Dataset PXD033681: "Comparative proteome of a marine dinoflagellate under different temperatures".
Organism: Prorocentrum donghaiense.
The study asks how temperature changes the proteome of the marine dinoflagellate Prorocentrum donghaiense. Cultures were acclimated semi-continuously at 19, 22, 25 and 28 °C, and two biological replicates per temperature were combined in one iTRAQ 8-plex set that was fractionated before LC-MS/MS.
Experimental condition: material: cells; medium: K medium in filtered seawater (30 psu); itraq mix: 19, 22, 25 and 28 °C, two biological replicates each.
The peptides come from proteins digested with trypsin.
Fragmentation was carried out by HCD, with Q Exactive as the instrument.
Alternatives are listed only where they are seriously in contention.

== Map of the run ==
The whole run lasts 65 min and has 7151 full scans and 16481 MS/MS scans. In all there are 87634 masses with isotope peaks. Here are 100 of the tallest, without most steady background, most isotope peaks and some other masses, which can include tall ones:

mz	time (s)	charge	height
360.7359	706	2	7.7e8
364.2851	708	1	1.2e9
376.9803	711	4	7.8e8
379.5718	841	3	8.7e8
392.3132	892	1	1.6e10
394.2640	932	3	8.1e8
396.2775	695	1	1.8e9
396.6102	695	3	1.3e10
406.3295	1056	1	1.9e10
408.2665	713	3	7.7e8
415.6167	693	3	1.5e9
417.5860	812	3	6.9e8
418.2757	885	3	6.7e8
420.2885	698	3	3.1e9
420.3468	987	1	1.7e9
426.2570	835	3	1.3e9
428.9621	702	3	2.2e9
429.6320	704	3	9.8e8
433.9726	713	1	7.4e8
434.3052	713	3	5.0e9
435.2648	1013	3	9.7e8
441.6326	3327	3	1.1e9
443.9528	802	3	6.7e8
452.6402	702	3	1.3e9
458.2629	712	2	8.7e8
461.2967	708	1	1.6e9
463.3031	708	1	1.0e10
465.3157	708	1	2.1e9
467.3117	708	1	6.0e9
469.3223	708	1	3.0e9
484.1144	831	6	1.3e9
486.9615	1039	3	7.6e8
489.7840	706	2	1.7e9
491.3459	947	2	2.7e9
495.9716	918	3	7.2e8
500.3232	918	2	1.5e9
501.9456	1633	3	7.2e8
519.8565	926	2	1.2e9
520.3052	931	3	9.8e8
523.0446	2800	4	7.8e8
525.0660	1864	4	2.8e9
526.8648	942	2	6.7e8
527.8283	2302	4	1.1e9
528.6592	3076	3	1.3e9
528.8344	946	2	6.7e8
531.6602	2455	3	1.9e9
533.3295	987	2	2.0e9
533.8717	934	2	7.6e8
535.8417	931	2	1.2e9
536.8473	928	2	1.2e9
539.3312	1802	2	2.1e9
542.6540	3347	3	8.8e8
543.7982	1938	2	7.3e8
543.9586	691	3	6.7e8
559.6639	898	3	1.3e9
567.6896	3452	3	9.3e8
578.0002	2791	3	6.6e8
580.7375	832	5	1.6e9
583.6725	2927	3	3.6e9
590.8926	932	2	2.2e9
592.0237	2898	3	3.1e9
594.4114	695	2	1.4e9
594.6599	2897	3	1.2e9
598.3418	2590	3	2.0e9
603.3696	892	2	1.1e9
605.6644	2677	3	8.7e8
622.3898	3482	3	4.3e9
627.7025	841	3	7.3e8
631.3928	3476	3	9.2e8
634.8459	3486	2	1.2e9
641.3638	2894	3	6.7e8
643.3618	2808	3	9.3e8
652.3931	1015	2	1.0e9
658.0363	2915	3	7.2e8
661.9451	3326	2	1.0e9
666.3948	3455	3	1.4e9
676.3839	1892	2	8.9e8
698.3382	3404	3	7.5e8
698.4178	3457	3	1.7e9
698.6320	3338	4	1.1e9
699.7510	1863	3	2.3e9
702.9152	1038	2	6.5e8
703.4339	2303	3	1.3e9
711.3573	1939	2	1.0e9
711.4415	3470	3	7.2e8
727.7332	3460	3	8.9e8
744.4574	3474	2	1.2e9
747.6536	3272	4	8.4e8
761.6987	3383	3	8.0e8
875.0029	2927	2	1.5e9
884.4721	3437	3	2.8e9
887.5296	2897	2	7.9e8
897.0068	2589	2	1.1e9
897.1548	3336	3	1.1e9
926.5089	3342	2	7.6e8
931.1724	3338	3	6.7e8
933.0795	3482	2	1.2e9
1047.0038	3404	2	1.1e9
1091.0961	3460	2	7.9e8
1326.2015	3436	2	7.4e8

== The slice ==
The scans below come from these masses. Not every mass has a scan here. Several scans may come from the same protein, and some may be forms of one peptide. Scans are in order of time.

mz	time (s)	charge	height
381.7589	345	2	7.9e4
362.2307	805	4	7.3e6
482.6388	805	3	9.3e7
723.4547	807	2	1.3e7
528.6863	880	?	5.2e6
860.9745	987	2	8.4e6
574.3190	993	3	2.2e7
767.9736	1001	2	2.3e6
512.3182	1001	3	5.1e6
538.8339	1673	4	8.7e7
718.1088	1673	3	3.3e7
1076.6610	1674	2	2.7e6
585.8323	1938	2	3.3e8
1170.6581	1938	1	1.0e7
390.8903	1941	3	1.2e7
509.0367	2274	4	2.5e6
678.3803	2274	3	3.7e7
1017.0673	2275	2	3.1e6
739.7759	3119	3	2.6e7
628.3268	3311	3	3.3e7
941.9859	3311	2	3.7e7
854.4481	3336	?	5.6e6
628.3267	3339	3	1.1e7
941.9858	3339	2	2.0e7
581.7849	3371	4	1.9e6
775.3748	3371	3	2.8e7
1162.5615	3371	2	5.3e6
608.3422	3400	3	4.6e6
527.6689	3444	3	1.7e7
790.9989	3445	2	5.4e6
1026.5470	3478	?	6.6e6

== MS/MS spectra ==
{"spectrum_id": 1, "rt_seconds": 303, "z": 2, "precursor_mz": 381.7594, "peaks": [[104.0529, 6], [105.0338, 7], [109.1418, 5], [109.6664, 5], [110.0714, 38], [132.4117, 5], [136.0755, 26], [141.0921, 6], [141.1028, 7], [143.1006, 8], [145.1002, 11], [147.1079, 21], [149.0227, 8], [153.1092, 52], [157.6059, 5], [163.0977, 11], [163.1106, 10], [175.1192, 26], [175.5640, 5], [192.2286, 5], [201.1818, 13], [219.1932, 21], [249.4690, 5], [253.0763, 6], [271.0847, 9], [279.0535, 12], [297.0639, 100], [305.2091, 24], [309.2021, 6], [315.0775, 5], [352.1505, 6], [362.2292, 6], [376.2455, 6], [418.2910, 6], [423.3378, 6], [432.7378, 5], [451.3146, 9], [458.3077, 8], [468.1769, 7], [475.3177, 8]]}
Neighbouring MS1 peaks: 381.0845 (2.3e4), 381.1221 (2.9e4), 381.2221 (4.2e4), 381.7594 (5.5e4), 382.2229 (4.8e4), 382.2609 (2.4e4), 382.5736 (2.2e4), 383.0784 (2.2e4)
Annotated peaks: none
Match: unknown

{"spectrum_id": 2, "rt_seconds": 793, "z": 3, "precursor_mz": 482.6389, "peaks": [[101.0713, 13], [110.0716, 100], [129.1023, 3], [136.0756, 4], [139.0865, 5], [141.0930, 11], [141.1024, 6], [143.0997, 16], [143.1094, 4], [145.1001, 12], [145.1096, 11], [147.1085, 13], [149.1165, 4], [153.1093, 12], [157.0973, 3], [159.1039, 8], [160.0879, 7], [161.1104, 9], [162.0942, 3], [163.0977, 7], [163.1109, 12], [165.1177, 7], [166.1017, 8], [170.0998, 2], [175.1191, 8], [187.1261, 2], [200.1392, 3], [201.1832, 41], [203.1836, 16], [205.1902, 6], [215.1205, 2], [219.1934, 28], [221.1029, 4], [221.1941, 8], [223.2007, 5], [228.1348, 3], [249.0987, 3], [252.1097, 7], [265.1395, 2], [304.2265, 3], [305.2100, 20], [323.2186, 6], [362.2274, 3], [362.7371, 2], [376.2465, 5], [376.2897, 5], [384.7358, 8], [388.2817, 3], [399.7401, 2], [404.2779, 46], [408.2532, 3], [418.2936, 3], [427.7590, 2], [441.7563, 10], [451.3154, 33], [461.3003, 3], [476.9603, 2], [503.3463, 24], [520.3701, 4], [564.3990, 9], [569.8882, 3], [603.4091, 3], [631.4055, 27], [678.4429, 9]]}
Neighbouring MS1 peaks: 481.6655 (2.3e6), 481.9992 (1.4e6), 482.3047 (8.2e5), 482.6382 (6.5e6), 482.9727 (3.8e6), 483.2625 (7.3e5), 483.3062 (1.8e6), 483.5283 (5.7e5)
Annotated peaks:
- 101.0713: imm Q
- 110.0716: imm H
- 200.1392: int VQ-CO
- 228.1348: int VQ
- 252.1097: int HN
- 305.2100: intact tag
- 384.7358: b4^2
- 399.7401: y4-NH3^2
- 404.2779: b1
- 408.2532: y4^2
- 441.7563: b5^2
- 451.3154: y1
- 476.9603: prec-NH3^3
- 503.3463: b2
- 564.3990: y2
- 603.4091: a3
- 631.4055: b3
- 678.4429: y3
Match: (+304.21)-VVQHNIK(+304.21)
Confidence in the match: 98%
Source protein: PCI domain-containing protein (PCOR1329_LOCUS824, A0ABN9P8U8, Prorocentrum cordatum)

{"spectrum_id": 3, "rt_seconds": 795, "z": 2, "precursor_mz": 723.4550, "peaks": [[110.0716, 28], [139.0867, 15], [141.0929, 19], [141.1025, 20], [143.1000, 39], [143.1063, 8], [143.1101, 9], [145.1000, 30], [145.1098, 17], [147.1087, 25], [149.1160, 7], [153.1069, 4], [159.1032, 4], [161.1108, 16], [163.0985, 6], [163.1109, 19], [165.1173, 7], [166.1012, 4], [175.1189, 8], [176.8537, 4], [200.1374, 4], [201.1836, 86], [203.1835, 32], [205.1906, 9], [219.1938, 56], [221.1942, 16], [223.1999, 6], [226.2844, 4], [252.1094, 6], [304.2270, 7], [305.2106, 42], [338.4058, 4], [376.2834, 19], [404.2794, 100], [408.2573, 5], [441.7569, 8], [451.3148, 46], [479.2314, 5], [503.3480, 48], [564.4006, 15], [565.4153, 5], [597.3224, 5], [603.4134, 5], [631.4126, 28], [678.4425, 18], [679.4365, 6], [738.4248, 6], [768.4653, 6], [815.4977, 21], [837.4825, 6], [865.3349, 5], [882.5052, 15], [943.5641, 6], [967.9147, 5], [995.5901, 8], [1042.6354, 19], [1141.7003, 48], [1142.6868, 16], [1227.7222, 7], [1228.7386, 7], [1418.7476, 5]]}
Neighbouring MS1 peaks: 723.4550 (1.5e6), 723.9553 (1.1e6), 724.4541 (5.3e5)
The same neutral mass as scan 2, at another charge and at about the same time. The peaks in common include that scan's b1, b2, b3, b5^2, y1, y2, y3 and y4^2.
Annotated peaks:
- 110.0716: imm H
- 305.2106: intact tag
- 376.2834: a1
- 404.2794: b1
- 408.2573: y4^2
- 441.7569: b5^2
- 451.3148: y1
- 479.2314: int VQHN
- 503.3480: b2
- 564.4006: y2
- 603.4134: a3
- 631.4126: b3
- 678.4425: y3
- 768.4653: b4
- 815.4977: y4
- 882.5052: b5
- 943.5641: y5
- 995.5901: b6
- 1042.6354: y6
Match: (+304.21)-VVQHNIK(+304.21)
Confidence in the match: 99%
Source protein: PCI domain-containing protein (PCOR1329_LOCUS824, A0ABN9P8U8, Prorocentrum cordatum)

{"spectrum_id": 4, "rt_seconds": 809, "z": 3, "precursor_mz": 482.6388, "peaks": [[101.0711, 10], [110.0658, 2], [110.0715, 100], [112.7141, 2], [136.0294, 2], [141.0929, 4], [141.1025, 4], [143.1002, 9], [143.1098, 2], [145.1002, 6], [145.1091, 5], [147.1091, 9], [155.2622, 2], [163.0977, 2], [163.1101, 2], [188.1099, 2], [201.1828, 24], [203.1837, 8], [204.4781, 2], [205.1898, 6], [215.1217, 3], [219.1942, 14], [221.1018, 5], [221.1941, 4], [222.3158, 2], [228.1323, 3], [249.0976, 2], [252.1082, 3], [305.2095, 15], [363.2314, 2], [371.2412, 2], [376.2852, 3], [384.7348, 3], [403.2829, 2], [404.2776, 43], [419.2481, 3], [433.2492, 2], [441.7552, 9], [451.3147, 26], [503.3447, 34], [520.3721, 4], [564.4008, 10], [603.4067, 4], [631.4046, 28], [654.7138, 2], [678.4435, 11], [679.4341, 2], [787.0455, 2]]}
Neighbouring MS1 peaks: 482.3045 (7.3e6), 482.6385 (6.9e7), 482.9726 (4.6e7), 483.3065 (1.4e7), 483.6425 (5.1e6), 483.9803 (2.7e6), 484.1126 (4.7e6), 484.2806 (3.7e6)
Same precursor as scan 2 and at about the same time. Shared peaks include that scan's b1, b2, b3, b4^2, b5^2, y1, y2 and y3.
Annotated peaks:
- 101.0711: imm Q
- 110.0715: imm H
- 228.1323: int VQ
- 252.1082: int HN
- 305.2095: intact tag
- 376.2852: a1
- 384.7348: b4^2
- 404.2776: b1
- 441.7552: b5^2
- 451.3147: y1
- 503.3447: b2
- 564.4008: y2
- 603.4067: a3
- 631.4046: b3
- 678.4435: y3
Match: (+304.21)-VVQHNIK(+304.21)
Confidence in the match: 95%
Source protein: PCI domain-containing protein (PCOR1329_LOCUS824, A0ABN9P8U8, Prorocentrum cordatum)

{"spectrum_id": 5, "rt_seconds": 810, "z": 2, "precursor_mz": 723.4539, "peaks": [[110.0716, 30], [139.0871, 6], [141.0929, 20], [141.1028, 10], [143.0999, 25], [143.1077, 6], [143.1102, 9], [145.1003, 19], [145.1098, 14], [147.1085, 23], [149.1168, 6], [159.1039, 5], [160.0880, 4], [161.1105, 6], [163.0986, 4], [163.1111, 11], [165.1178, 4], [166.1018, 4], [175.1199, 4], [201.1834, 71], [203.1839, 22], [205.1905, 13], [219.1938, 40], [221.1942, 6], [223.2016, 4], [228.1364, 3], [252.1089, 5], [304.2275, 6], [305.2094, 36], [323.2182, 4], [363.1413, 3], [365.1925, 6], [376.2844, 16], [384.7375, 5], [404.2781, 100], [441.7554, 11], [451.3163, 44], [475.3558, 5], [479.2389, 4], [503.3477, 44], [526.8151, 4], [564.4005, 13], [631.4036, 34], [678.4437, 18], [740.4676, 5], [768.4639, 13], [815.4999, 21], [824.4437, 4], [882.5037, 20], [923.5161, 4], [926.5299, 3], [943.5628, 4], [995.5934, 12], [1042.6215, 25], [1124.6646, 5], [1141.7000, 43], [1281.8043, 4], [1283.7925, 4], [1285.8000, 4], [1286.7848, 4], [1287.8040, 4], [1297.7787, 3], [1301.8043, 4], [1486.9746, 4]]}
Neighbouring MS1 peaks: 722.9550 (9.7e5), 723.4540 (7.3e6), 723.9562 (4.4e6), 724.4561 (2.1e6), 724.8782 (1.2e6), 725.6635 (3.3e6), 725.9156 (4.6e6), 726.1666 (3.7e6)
The same neutral mass as scan 4, in a different charge state and at about the same time. Recurring here: scan 4's b1, b2, b3, b4^2, b5^2, y1, y2 and y3.
Annotated peaks:
- 110.0716: imm H
- 252.1089: int HN
- 305.2094: intact tag
- 365.1925: int VQH
- 376.2844: a1
- 384.7375: b4^2
- 404.2781: b1
- 441.7554: b5^2
- 451.3163: y1
- 475.3558: a2
- 503.3477: b2
- 564.4005: y2
- 631.4036: b3
- 678.4437: y3
- 740.4676: a4
- 768.4639: b4
- 815.4999: y4
- 882.5037: b5
- 926.5299: y5-NH3
- 943.5628: y5
- 995.5934: b6
- 1042.6215: y6
Match: (+304.21)-VVQHNIK(+304.21)
Confidence in the match: 99%
Source protein: PCI domain-containing protein (PCOR1329_LOCUS824, A0ABN9P8U8, Prorocentrum cordatum)

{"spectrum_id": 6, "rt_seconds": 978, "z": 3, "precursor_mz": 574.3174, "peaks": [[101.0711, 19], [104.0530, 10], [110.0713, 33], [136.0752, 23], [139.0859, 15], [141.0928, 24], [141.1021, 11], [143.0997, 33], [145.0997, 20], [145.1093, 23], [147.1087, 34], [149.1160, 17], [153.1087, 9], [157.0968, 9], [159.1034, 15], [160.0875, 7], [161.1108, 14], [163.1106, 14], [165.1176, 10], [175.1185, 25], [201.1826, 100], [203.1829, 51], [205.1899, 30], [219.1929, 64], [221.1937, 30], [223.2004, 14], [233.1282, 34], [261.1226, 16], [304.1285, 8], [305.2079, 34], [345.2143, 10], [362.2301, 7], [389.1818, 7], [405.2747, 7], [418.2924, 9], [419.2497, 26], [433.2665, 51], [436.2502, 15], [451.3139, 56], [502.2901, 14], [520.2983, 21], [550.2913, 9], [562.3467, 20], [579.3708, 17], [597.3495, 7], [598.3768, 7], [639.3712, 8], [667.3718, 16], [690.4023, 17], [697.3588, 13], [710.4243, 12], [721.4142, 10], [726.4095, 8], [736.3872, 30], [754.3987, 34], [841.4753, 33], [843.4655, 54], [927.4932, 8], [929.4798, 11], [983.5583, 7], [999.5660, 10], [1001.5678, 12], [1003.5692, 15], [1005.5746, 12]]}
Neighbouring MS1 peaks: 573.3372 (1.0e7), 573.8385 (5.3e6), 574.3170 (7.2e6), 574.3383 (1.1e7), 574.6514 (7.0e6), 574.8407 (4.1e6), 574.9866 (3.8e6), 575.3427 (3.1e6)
Annotated peaks:
- 101.0711: imm Q
- 136.0752: imm Y
- 305.2079: intact tag
- 405.2747: a1
- 433.2665: b1
- 451.3139: y1
- 502.2901: b2-H2O
- 520.2983: b2
- 562.3467: y2-NH3
- 579.3708: y2
- 639.3712: a3
- 667.3718: b3
- 690.4023: y3-NH3
- 736.3872: b4-H2O
- 754.3987: b4
Match: (+304.21)-QSFSPYQQK(+304.21)
Confidence in the match: 90%
Source protein: Complex I-B17 (PCOR1329_LOCUS54808, A0ABN9V578, Prorocentrum cordatum)

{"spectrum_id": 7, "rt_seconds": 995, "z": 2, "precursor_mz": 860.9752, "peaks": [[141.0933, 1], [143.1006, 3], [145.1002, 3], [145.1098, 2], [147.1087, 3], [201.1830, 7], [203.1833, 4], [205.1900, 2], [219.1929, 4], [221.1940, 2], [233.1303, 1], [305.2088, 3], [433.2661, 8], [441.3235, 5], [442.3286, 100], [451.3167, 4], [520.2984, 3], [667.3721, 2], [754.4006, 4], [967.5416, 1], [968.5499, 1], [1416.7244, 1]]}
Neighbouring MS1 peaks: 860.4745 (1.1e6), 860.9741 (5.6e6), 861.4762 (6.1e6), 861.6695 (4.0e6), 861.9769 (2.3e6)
The same neutral mass as scan 6, in a different charge state and at about the same time. Shared peaks include scan 6's b1, b2, b3, b4 and y1.
Annotated peaks:
- 305.2088: intact tag
- 433.2661: b1
- 451.3167: y1
- 520.2984: b2
- 667.3721: b3
- 754.4006: b4
- 967.5416: y5
- 968.5499: y5 13C
Match: (+304.21)-QSFSPYQQK(+304.21)
Confidence in the match: 80%
Source protein: Complex I-B17 (PCOR1329_LOCUS54808, A0ABN9V578, Prorocentrum cordatum), if the peptide is right

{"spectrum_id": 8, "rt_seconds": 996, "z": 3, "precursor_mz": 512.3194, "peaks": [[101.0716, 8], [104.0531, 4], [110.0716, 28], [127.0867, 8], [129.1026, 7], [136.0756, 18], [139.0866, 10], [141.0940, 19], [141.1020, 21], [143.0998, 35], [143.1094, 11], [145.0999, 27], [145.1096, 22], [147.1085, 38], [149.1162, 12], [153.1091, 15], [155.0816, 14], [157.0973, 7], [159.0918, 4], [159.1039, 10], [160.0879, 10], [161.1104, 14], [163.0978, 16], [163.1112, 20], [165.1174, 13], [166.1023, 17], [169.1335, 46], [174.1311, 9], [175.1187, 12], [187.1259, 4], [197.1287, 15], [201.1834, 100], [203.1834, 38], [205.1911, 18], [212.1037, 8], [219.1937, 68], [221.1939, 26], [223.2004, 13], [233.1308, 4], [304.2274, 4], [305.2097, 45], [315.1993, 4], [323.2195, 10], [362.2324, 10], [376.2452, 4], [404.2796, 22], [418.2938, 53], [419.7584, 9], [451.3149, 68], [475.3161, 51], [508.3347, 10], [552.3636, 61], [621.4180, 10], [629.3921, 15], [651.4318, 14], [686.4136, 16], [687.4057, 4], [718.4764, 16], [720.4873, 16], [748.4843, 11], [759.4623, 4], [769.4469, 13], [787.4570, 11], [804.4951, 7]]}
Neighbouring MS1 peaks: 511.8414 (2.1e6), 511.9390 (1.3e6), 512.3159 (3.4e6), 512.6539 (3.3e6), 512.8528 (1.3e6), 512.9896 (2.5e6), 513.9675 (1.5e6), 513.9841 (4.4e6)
Annotated peaks:
- 212.1037: int GPG
- 305.2097: intact tag
- 418.2938: b1
- 451.3149: y1
- 475.3161: b2
- 552.3636: y2
- 629.3921: b4
- 651.4318: y3
- 686.4136: b5
- 748.4843: y4
- 759.4623: a6
- 769.4469: b6-H2O
- 787.4570: b6
Match: (+304.21)-LGPGGTPVTK(+304.21)
Confidence in the match: 99%
Source protein: ZC3H15/TMA46 family C-terminal domain-containing protein (PCOR1329_LOCUS41519, A0ABN9TSJ5, Prorocentrum cordatum)

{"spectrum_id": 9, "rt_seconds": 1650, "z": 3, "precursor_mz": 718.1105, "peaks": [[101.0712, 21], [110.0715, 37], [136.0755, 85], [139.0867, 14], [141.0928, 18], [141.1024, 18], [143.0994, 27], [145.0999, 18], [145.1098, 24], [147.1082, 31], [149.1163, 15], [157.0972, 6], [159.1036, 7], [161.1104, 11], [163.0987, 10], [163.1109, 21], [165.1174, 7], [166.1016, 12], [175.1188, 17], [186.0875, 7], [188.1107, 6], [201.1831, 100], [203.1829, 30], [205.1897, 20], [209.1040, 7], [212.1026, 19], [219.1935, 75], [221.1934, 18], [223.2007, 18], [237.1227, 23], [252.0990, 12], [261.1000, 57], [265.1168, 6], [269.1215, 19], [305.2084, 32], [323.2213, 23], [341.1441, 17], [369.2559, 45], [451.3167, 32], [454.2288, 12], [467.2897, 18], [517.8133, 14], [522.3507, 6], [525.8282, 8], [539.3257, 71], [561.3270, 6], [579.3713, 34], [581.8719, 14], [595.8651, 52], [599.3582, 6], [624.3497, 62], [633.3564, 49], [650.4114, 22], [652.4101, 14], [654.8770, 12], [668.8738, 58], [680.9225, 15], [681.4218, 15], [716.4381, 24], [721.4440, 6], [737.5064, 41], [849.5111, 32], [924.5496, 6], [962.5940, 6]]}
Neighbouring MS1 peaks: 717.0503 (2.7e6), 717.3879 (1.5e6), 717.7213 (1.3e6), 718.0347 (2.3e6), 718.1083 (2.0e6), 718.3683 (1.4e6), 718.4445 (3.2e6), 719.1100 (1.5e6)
Annotated peaks:
- 305.2084: intact tag
- 341.1441: int PNE
- 369.2559: b1^2
- 451.3167: y1
- 454.2288: int PNEL
- 522.3507: y2
- 539.3257: b4^2
- 579.3713: y3
- 595.8651: b5^2
- 650.4114: y4
- 652.4101: b6^2
- 680.9225: b7^2
- 681.4218: b7^2 13C
- 716.4381: b8^2
- 721.4440: y5
- 737.5064: b1
- 849.5111: y7
- 962.5940: y8
Match: (+304.21)-K(+304.21)PNELIGAAAGAK(+304.21)
Confidence in the match: 99%
Source protein: NADP-dependent oxidoreductase domain-containing protein (PCOR1329_LOCUS298, A0ABN9P765, Prorocentrum cordatum)

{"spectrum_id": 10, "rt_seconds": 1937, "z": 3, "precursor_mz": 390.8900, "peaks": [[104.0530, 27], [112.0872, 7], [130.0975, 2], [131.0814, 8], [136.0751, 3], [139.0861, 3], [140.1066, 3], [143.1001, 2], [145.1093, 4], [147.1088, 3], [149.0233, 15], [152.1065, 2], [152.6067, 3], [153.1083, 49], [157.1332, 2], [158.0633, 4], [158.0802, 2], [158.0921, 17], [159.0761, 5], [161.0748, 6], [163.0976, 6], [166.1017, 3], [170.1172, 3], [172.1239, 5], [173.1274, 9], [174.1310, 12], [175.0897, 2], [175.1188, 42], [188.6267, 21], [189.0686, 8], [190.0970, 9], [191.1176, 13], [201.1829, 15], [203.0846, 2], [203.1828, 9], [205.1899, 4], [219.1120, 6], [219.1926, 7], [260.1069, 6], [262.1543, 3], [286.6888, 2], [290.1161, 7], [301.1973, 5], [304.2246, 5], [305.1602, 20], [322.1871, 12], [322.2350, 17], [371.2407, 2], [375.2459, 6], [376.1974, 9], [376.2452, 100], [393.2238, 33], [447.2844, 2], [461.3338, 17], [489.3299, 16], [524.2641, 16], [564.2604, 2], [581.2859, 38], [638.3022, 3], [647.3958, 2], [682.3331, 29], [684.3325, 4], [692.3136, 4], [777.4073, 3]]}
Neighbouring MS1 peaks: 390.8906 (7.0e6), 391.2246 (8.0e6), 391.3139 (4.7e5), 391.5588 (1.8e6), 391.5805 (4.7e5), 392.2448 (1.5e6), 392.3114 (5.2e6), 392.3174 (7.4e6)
Annotated peaks:
- 112.0872: imm R-NH3
- 131.0814: int TG-CO
- 136.0751: imm Y
- 158.0921: y1-NH3
- 159.0761: int TG
- 175.1188: y1
- 376.2452: b1
- 461.3338: a2
- 489.3299: b2
- 524.2641: y3
- 564.2604: y4-NH3
- 581.2859: y4
- 647.3958: b4
- 682.3331: y5
- 777.4073: y6-H2O
Match: (+304.21)-AITGYWR
Confidence in the match: 98%
Source protein: E3 ubiquitin-protein ligase (PCOR1329_LOCUS69202, A0ABN9WP11, Prorocentrum cordatum)

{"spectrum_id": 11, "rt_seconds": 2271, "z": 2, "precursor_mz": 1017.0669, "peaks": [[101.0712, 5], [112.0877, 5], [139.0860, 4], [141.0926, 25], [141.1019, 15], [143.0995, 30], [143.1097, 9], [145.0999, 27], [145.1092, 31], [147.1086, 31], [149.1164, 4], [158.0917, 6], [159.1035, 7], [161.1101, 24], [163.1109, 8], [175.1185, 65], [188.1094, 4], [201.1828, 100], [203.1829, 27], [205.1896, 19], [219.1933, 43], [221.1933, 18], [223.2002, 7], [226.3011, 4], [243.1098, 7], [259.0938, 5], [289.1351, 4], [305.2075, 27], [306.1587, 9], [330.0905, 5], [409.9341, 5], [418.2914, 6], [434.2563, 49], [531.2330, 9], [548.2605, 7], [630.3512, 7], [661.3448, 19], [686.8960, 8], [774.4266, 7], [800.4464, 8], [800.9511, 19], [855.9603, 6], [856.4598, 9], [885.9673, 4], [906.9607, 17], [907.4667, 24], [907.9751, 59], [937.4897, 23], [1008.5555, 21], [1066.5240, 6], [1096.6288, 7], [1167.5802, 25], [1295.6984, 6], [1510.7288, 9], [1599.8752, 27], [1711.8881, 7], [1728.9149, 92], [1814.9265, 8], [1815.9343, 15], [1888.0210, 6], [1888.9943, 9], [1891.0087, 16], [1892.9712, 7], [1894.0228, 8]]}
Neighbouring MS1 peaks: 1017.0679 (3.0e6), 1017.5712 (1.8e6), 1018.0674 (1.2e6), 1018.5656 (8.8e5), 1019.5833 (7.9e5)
Annotated peaks:
- 101.0712: imm Q
- 112.0877: imm R-NH3
- 158.0917: y1-NH3
- 175.1185: y1
- 289.1351: y2-NH3
- 306.1587: y2
- 434.2563: b1
- 531.2330: y4-NH3
- 548.2605: y4
- 630.3512: b5^2
- 661.3448: y5
- 686.8960: b6^2
- 774.4266: y6
- 800.4464: y10^2
- 937.4897: y7
- 1008.5555: prec-NH3^2
- 1066.5240: y8
- 1096.6288: b4
- 1167.5802: y9
- 1599.8752: y10
Match: (+304.21)-EK(+304.21)TEYILNQMR
Confidence in the match: 99%
Source protein: PCI domain-containing protein (PCOR1329_LOCUS824, A0ABN9P8U8, Prorocentrum cordatum)

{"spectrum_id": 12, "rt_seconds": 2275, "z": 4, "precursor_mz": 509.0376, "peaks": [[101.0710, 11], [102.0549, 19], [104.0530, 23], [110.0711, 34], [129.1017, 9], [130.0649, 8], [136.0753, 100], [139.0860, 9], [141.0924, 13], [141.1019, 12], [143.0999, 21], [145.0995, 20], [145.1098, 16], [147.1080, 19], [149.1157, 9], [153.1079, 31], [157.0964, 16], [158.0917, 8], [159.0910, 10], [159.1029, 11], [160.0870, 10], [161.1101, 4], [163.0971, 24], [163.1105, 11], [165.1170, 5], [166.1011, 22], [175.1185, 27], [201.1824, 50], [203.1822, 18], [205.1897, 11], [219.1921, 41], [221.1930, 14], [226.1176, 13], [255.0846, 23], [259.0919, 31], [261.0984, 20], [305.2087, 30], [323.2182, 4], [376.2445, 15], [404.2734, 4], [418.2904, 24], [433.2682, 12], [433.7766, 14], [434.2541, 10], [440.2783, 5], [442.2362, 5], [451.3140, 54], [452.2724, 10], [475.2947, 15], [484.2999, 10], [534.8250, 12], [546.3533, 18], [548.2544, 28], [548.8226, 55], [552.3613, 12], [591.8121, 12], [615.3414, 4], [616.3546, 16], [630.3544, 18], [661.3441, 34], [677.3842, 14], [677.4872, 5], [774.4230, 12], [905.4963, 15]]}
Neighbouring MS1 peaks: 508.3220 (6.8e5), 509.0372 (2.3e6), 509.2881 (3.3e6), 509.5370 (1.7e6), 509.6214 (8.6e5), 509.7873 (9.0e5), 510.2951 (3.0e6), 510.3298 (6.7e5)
The same neutral mass as scan 11, at another charge and at about the same time. Recurring here: that scan's b1, b5^2, y1, y4, y5 and y6.
Annotated peaks:
- 101.0710: imm Q
- 102.0549: imm E
- 104.0530: imm M
- 136.0753: imm Y
- 158.0917: y1-NH3
- 175.1185: y1
- 305.2087: intact tag
- 433.7766: b2^2
- 434.2541: b1
- 475.2947: b3-H2O^2
- 484.2999: b3^2
- 548.2544: y4
- 548.8226: b4^2
- 630.3544: b5^2
- 661.3441: y5
- 774.4230: y6
Match: (+304.21)-EK(+304.21)TEYILNQMR
Confidence in the match: 99%
Source protein: PCI domain-containing protein (PCOR1329_LOCUS824, A0ABN9P8U8, Prorocentrum cordatum)

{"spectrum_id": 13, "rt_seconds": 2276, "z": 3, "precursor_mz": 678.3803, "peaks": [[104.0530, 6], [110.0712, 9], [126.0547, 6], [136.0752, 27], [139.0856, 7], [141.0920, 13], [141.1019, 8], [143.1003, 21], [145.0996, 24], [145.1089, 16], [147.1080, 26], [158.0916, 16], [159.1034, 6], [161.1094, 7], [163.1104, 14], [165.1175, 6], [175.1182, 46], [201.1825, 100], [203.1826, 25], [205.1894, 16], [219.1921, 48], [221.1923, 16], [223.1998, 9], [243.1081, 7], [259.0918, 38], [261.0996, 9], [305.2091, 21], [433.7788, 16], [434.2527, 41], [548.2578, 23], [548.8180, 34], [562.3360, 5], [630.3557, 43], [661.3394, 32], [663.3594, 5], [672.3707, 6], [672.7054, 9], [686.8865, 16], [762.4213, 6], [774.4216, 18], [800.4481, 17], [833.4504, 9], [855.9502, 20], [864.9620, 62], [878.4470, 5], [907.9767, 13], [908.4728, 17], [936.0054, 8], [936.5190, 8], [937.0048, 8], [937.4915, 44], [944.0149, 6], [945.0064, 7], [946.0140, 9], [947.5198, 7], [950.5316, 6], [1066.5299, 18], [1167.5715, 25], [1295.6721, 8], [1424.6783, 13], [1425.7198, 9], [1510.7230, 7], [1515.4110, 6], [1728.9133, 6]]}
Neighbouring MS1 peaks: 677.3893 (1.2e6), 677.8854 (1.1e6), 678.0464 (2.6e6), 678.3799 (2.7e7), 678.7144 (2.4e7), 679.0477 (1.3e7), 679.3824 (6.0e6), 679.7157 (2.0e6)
The same neutral mass as scan 11, at another charge and at about the same time. The peaks in common include scan 11's b6^2, y1, y4, y5, y6, y7, y8 and y9.
Annotated peaks:
- 104.0530: imm M
- 136.0752: imm Y
- 158.0916: y1-NH3
- 175.1182: y1
- 305.2091: intact tag
- 433.7788: b2^2
- 434.2527: b1
- 548.2578: y4
- 548.8180: b4^2
- 630.3557: b5^2
- 661.3394: y5
- 672.3707: prec-H2O^3
- 672.7054: prec-NH3^3
- 686.8865: b6^2
- 774.4216: y6
- 800.4481: b8^2
- 937.4915: y7
- 1066.5299: y8
- 1167.5715: y9
Match: (+304.21)-EK(+304.21)TEYILNQMR
Confidence in the match: 99%
Source protein: PCI domain-containing protein (PCOR1329_LOCUS824, A0ABN9P8U8, Prorocentrum cordatum)

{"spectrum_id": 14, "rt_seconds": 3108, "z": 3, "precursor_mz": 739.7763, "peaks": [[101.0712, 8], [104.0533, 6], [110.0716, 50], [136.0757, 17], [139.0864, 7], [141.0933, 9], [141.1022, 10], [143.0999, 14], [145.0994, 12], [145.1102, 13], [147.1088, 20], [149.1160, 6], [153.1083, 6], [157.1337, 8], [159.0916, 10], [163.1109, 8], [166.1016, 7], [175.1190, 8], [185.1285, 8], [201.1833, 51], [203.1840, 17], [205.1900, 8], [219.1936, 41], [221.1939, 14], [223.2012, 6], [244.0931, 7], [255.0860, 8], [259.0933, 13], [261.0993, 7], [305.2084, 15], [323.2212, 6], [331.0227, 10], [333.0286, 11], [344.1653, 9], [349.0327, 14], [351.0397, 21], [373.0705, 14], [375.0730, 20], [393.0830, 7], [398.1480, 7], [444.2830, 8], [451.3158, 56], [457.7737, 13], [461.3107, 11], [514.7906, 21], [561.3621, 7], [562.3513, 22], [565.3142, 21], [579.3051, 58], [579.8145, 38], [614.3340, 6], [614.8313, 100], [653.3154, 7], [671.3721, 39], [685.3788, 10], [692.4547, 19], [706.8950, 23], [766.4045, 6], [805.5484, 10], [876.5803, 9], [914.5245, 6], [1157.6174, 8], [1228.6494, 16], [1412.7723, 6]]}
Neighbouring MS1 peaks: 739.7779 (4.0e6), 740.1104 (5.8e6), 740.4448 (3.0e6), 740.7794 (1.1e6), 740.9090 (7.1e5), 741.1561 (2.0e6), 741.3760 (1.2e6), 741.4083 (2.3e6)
Annotated peaks:
- 451.3158: y1
- 1157.6174: b10
- 1228.6494: b11
- 1412.7723: b13
Match: (+304.21)-LAPGGGEAAEALAPRVK(+304.21) as its M+2 isotope
Confidence in the match: 50%
Source protein: SWIM-type domain-containing protein (PCOR1329_LOCUS30614, A0ABN9SLI1, Prorocentrum cordatum), if the peptide is right

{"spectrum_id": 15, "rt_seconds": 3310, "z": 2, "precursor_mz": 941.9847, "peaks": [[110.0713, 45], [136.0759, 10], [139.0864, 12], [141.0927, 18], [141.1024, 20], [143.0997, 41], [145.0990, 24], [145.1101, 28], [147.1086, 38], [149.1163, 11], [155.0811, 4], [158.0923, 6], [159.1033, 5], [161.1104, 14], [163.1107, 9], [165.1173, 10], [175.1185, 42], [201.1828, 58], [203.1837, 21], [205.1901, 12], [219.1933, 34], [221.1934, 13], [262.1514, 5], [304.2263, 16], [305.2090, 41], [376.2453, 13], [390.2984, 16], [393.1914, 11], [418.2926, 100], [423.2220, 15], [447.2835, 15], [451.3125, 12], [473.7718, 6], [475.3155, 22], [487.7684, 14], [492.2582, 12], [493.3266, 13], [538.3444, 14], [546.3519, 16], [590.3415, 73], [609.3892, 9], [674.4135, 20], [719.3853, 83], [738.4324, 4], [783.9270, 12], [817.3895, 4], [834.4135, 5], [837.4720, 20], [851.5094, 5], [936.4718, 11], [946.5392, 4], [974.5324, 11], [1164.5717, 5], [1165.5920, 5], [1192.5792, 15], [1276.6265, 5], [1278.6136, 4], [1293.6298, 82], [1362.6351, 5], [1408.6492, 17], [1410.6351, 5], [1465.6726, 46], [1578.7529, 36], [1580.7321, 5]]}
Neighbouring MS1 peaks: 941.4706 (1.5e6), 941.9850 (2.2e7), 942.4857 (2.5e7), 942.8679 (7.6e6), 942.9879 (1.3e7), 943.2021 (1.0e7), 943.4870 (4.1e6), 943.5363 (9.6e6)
Annotated peaks:
- 158.0923: y1-NH3
- 175.1185: y1
- 262.1514: y2
- 305.2090: intact tag
- 390.2984: a1
- 393.1914: y3
- 418.2926: b1
- 475.3155: b2
- 492.2582: y4
- 590.3415: b3
- 719.3853: y6
- 817.3895: y7-NH3
- 834.4135: y7
- 936.4718: b7
- 1164.5717: b9
- 1192.5792: y11
- 1278.6136: b10
- 1293.6298: y12
- 1408.6492: y13
- 1465.6726: y14
Match: (+304.21)-IGN(+0.98)TGGMLDNIVMSR
Confidence in the match: 99%
Source protein: ATP-citrate synthase (PCOR1329_LOCUS11703, A0ABN9QJ18, Prorocentrum cordatum)

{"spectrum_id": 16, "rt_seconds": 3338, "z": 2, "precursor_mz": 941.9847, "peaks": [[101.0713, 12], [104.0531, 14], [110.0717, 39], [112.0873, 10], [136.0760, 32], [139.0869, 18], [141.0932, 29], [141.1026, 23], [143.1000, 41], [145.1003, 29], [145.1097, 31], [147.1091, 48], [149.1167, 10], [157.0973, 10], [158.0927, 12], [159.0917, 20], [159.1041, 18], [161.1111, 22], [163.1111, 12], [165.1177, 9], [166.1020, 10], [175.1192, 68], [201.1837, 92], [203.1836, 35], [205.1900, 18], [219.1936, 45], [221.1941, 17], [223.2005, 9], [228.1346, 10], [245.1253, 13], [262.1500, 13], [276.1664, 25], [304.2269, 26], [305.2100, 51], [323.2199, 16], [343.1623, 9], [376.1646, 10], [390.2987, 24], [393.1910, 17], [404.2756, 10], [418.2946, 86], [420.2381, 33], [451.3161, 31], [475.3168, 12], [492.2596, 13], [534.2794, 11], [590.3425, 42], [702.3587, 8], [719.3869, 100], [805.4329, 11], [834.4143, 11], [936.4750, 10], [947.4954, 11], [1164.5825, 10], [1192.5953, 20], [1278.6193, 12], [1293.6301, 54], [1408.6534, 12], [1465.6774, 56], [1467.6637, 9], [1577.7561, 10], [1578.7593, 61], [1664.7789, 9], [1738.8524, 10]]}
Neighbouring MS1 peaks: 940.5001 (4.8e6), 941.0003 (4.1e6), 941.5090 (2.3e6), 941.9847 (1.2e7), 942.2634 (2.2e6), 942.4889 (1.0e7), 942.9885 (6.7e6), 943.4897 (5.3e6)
Same precursor as scan 15 and at about the same time. Recurring here: that scan's y3, y4, y6, y7, y11, y12, y13 and y14.
Annotated peaks:
- 104.0531: imm M
- 112.0873: imm R-NH3
- 158.0927: y1-NH3
- 175.1192: y1
- 245.1253: y2-NH3
- 262.1500: y2
- 305.2100: intact tag
- 343.1623: int LDN
- 376.1646: y3-NH3
- 390.2987: a1
- 393.1910: y3
- 418.2946: b1
- 475.3168: b2
- 492.2596: y4
- 590.3425: b3
- 702.3587: y6-NH3
- 719.3869: y6
- 805.4329: b6
- 834.4143: y7
- 936.4750: b7
- 947.4954: y8
- 1164.5825: b9
- 1192.5953: y11
- 1278.6193: b10
- 1293.6301: y12
- 1408.6534: y13
- 1465.6774: y14
Match: (+304.21)-IGN(+0.98)TGGMLDNIVMSR
Confidence in the match: 99%
Source protein: ATP-citrate synthase (PCOR1329_LOCUS11703, A0ABN9QJ18, Prorocentrum cordatum)

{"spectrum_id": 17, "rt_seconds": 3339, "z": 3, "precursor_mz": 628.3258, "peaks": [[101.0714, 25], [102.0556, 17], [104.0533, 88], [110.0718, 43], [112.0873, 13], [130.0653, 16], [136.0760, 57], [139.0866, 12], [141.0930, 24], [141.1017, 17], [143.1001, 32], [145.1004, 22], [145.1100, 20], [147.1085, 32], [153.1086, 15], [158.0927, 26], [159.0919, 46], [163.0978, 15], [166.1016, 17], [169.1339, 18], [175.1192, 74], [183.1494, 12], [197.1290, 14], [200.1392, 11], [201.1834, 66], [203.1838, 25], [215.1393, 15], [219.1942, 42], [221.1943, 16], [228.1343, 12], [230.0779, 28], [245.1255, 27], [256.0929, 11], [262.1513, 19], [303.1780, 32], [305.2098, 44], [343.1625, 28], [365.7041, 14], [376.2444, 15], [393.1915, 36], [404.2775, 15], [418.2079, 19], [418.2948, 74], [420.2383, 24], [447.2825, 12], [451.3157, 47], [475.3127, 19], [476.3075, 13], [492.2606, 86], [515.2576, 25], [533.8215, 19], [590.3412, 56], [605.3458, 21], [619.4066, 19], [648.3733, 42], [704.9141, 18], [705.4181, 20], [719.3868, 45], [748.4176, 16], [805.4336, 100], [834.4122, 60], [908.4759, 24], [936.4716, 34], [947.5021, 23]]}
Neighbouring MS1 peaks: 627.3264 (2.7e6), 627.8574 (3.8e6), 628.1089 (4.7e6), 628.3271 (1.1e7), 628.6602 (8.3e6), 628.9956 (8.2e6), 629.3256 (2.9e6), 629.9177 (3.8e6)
The same neutral mass as scan 15, in a different charge state and at about the same time. Recurring here: scan 15's b3, b7, y1, y2, y3, y4, y6 and y7.
Annotated peaks:
- 104.0533: imm M
- 112.0873: imm R-NH3
- 158.0927: y1-NH3
- 175.1192: y1
- 200.1392: int NI-CO
- 228.1343: int NI
- 230.0779: int DN
- 245.1255: y2-NH3
- 262.1513: y2
- 303.1780: y5^2
- 343.1625: int LDN
- 393.1915: y3
- 418.2948: b1
- 475.3127: b2
- 492.2606: y4
- 590.3412: b3
- 605.3458: y5
- 719.3868: y6
- 748.4176: b5
- 805.4336: b6
- 834.4122: y7
- 908.4759: a7
- 936.4716: b7
- 947.5021: y8
Match: (+304.21)-IGN(+0.98)TGGMLDNIVMSR
Confidence in the match: 95%
Source protein: ATP-citrate synthase (PCOR1329_LOCUS11703, A0ABN9QJ18, Prorocentrum cordatum)

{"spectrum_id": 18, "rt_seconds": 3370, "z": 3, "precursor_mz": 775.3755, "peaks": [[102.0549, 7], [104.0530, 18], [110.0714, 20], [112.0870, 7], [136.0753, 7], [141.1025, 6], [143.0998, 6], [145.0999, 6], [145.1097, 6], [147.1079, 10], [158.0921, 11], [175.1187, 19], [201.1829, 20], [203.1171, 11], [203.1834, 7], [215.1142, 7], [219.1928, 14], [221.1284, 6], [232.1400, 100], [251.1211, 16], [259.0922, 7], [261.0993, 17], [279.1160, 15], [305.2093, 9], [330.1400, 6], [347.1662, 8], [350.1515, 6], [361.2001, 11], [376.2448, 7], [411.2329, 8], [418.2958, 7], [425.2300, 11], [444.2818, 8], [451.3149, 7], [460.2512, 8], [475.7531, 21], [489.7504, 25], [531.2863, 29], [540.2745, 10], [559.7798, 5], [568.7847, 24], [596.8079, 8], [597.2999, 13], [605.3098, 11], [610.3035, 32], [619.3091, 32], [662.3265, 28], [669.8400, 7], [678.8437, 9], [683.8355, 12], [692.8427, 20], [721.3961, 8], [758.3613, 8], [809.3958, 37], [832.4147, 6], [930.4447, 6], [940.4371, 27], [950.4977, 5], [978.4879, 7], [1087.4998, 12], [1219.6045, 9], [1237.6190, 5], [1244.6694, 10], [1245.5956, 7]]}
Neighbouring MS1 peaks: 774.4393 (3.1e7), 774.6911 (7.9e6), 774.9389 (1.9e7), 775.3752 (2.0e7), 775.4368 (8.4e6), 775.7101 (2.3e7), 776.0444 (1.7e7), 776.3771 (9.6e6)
Annotated peaks:
- 102.0549: imm E
- 104.0530: imm M
- 112.0870: imm R-NH3
- 158.0921: y1-NH3
- 175.1187: y1
- 215.1142: y2-NH3
- 232.1400: y2
- 251.1211: int FM-CO
- 279.1160: int FM
- 305.2093: intact tag
- 330.1400: y3-NH3
- 347.1662: y3
- 350.1515: int FMA
- 361.2001: b3^2
- 425.2300: b4^2
- 460.2512: y4
- 489.7504: b5^2
- 531.2863: y5
- 540.2745: b6^2
- 559.7798: b7-H2O^2
- 568.7847: b7^2
- 610.3035: b8-H2O^2
- 619.3091: b8^2
- 662.3265: y6
- 683.8355: b9-H2O^2
- 692.8427: b9^2
- 721.3961: b3
- 758.3613: b10^2
- 809.3958: y7
- 940.4371: y8
- 950.4977: a5
- 978.4879: b5
- 1087.4998: y9
- 1219.6045: b8-H2O
- 1237.6190: b8
Match: (+304.21)-RMEQETGTFMFMALDGR
Confidence in the match: 99%
Source protein: a variant or close relative of SWIM-type domain-containing protein (PCOR1329_LOCUS30614, A0ABN9SLI1, Prorocentrum cordatum)

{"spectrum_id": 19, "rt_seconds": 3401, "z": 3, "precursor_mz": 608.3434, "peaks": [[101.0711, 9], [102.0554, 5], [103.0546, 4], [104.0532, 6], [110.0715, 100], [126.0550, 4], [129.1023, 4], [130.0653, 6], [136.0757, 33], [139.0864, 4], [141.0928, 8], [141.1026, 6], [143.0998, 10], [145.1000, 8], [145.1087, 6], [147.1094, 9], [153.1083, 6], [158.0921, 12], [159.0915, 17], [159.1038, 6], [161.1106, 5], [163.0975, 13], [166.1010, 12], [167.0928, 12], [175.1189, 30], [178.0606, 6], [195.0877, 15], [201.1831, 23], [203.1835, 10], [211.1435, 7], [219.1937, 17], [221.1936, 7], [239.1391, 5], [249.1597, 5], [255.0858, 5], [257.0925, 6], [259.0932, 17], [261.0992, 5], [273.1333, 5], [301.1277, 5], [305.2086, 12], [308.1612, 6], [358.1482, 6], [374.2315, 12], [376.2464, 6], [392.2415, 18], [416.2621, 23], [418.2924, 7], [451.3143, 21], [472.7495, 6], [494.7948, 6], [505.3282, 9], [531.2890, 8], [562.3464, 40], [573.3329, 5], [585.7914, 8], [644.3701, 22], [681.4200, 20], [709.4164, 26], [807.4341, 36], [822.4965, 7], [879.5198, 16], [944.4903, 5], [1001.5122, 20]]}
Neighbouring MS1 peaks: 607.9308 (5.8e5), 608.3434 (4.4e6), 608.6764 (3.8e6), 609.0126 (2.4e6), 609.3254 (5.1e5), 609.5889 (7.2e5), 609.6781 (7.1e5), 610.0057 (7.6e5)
Annotated peaks:
- 101.0711: imm Q
- 110.0715: imm H
- 136.0757: imm Y
- 158.0921: y1-NH3
- 167.0928: int GH-CO
- 175.1189: y1
- 195.0877: int GH
- 273.1333: int HY-CO
- 301.1277: int HY
- 358.1482: int GHY
- 392.2415: b1
- 416.2621: y3
- 472.7495: y7^2
- 505.3282: b2
- 531.2890: y4
- 562.3464: b3
- 644.3701: y5
- 681.4200: a4
- 709.4164: b4
- 807.4341: y6
- 822.4965: b5
- 879.5198: b6
- 944.4903: y7
- 1001.5122: y8
Match: (+304.21)-SIGFIGHYLDQLR
Confidence in the match: 99%
Source protein: ATP-citrate synthase (PCOR1329_LOCUS11703, A0ABN9QJ18, Prorocentrum cordatum)

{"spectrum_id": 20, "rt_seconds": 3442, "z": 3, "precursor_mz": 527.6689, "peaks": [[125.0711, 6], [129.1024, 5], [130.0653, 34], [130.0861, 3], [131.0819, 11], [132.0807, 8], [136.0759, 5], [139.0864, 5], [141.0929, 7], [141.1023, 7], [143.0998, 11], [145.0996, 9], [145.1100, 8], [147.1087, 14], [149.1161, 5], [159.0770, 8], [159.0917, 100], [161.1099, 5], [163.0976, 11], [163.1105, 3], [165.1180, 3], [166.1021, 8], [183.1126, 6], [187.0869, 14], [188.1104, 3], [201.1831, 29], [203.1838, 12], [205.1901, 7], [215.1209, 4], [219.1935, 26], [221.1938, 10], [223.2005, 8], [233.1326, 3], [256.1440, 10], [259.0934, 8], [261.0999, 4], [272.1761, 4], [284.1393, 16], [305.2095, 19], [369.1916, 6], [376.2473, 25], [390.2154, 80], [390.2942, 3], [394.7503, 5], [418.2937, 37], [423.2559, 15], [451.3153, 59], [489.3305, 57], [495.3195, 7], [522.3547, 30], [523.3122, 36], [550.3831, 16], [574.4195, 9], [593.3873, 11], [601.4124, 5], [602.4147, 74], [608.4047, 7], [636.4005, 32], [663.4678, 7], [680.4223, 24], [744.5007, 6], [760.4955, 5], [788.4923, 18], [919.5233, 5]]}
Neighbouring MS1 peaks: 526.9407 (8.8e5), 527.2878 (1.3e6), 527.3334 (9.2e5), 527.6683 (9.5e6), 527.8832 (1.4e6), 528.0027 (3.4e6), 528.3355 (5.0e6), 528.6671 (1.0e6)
Annotated peaks:
- 131.0819: int SA-CO
- 159.0770: int SA
- 159.0917: imm W
- 305.2095: intact tag
- 418.2937: b1
- 451.3153: y1
- 489.3305: b2
- 522.3547: y2
- 574.4195: a3
- 593.3873: y3
- 602.4147: b3
- 680.4223: y4
- 760.4955: a4
- 788.4923: b4
Match: (+304.21)-IALWLSAAK(+304.21)
Confidence in the match: 99%
Source protein: EIF-4F 25 kDa subunit (PCOR1329_LOCUS19298, A0ABN9RBG2, Prorocentrum cordatum)

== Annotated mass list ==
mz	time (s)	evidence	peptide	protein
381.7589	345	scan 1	no label	-
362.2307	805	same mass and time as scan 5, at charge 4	(+304.21)-VVQHNIK(+304.21)	PCI domain-containing protein (A0ABN9P8U8)
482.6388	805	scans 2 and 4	(+304.21)-VVQHNIK(+304.21)	PCI domain-containing protein (A0ABN9P8U8)
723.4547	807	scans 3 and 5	(+304.21)-VVQHNIK(+304.21)	PCI domain-containing protein (A0ABN9P8U8)
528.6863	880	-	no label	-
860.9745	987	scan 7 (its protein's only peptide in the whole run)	(+304.21)-QSFSPYQQK(+304.21) (uncertain)	Complex I-B17 (A0ABN9V578), if the peptide is right (rests on one peptide)
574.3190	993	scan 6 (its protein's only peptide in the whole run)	(+304.21)-QSFSPYQQK(+304.21)	Complex I-B17 (A0ABN9V578) (rests on one peptide)
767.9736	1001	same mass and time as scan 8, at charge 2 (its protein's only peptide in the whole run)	(+304.21)-LGPGGTPVTK(+304.21)	ZC3H15/TMA46 family C-terminal domain-containing protein (A0ABN9TSJ5) (rests on one peptide)
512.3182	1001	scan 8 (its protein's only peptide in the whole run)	(+304.21)-LGPGGTPVTK(+304.21)	ZC3H15/TMA46 family C-terminal domain-containing protein (A0ABN9TSJ5) (rests on one peptide)
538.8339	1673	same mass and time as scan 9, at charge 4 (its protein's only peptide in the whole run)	(+304.21)-K(+304.21)PNELIGAAAGAK(+304.21)	NADP-dependent oxidoreductase domain-containing protein (A0ABN9P765) (rests on one peptide)
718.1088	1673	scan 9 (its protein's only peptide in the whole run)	(+304.21)-K(+304.21)PNELIGAAAGAK(+304.21)	NADP-dependent oxidoreductase domain-containing protein (A0ABN9P765) (rests on one peptide)
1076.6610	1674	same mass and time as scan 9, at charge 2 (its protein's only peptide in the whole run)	(+304.21)-K(+304.21)PNELIGAAAGAK(+304.21)	NADP-dependent oxidoreductase domain-containing protein (A0ABN9P765) (rests on one peptide)
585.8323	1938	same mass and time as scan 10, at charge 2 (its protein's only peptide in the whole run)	(+304.21)-AITGYWR	E3 ubiquitin-protein ligase (A0ABN9WP11) (rests on one peptide)
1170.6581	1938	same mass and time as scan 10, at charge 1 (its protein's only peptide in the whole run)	(+304.21)-AITGYWR	E3 ubiquitin-protein ligase (A0ABN9WP11) (rests on one peptide)
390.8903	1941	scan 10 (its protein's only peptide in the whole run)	(+304.21)-AITGYWR	E3 ubiquitin-protein ligase (A0ABN9WP11) (rests on one peptide)
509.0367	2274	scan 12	(+304.21)-EK(+304.21)TEYILNQMR	PCI domain-containing protein (A0ABN9P8U8)
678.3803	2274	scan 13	(+304.21)-EK(+304.21)TEYILNQMR	PCI domain-containing protein (A0ABN9P8U8)
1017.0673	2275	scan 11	(+304.21)-EK(+304.21)TEYILNQMR	PCI domain-containing protein (A0ABN9P8U8)
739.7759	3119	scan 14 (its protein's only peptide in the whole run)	(+304.21)-LAPGGGEAAEALAPRVK(+304.21) as its M+2 isotope (uncertain)	SWIM-type domain-containing protein (A0ABN9SLI1), if the peptide is right (rests on one peptide)
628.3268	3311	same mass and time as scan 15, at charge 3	(+304.21)-IGN(+0.98)TGGMLDNIVMSR	ATP-citrate synthase (A0ABN9QJ18)
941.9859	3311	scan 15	(+304.21)-IGN(+0.98)TGGMLDNIVMSR	ATP-citrate synthase (A0ABN9QJ18)
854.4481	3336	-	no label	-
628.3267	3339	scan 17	(+304.21)-IGN(+0.98)TGGMLDNIVMSR	ATP-citrate synthase (A0ABN9QJ18)
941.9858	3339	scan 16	(+304.21)-IGN(+0.98)TGGMLDNIVMSR	ATP-citrate synthase (A0ABN9QJ18)
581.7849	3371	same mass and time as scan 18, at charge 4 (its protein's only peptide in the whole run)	(+304.21)-RMEQETGTFMFMALDGR	a variant or close relative of SWIM-type domain-containing protein (A0ABN9SLI1) (rests on one peptide)
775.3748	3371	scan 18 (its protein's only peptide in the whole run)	(+304.21)-RMEQETGTFMFMALDGR	a variant or close relative of SWIM-type domain-containing protein (A0ABN9SLI1) (rests on one peptide)
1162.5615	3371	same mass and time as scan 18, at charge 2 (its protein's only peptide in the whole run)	(+304.21)-RMEQETGTFMFMALDGR	a variant or close relative of SWIM-type domain-containing protein (A0ABN9SLI1) (rests on one peptide)
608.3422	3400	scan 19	(+304.21)-SIGFIGHYLDQLR	ATP-citrate synthase (A0ABN9QJ18)
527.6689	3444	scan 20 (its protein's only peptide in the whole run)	(+304.21)-IALWLSAAK(+304.21)	EIF-4F 25 kDa subunit (A0ABN9RBG2) (rests on one peptide)
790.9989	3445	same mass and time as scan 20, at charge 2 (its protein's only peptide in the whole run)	(+304.21)-IALWLSAAK(+304.21)	EIF-4F 25 kDa subunit (A0ABN9RBG2) (rests on one peptide)
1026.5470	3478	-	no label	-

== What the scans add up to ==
- Scans 2, 3, 4, 5, 11, 12 and 13: 2 peptides of PCI domain-containing protein (PCOR1329_LOCUS824, A0ABN9P8U8, Prorocentrum cordatum). These scans cover residues 147-157 and 318-324 of its 423 residues.
- Scans 15, 16, 17 and 19: 2 peptides of ATP-citrate synthase (PCOR1329_LOCUS11703, A0ABN9QJ18, Prorocentrum cordatum). These scans cover residues 619-633 and 1049-1061 of its 1084 residues.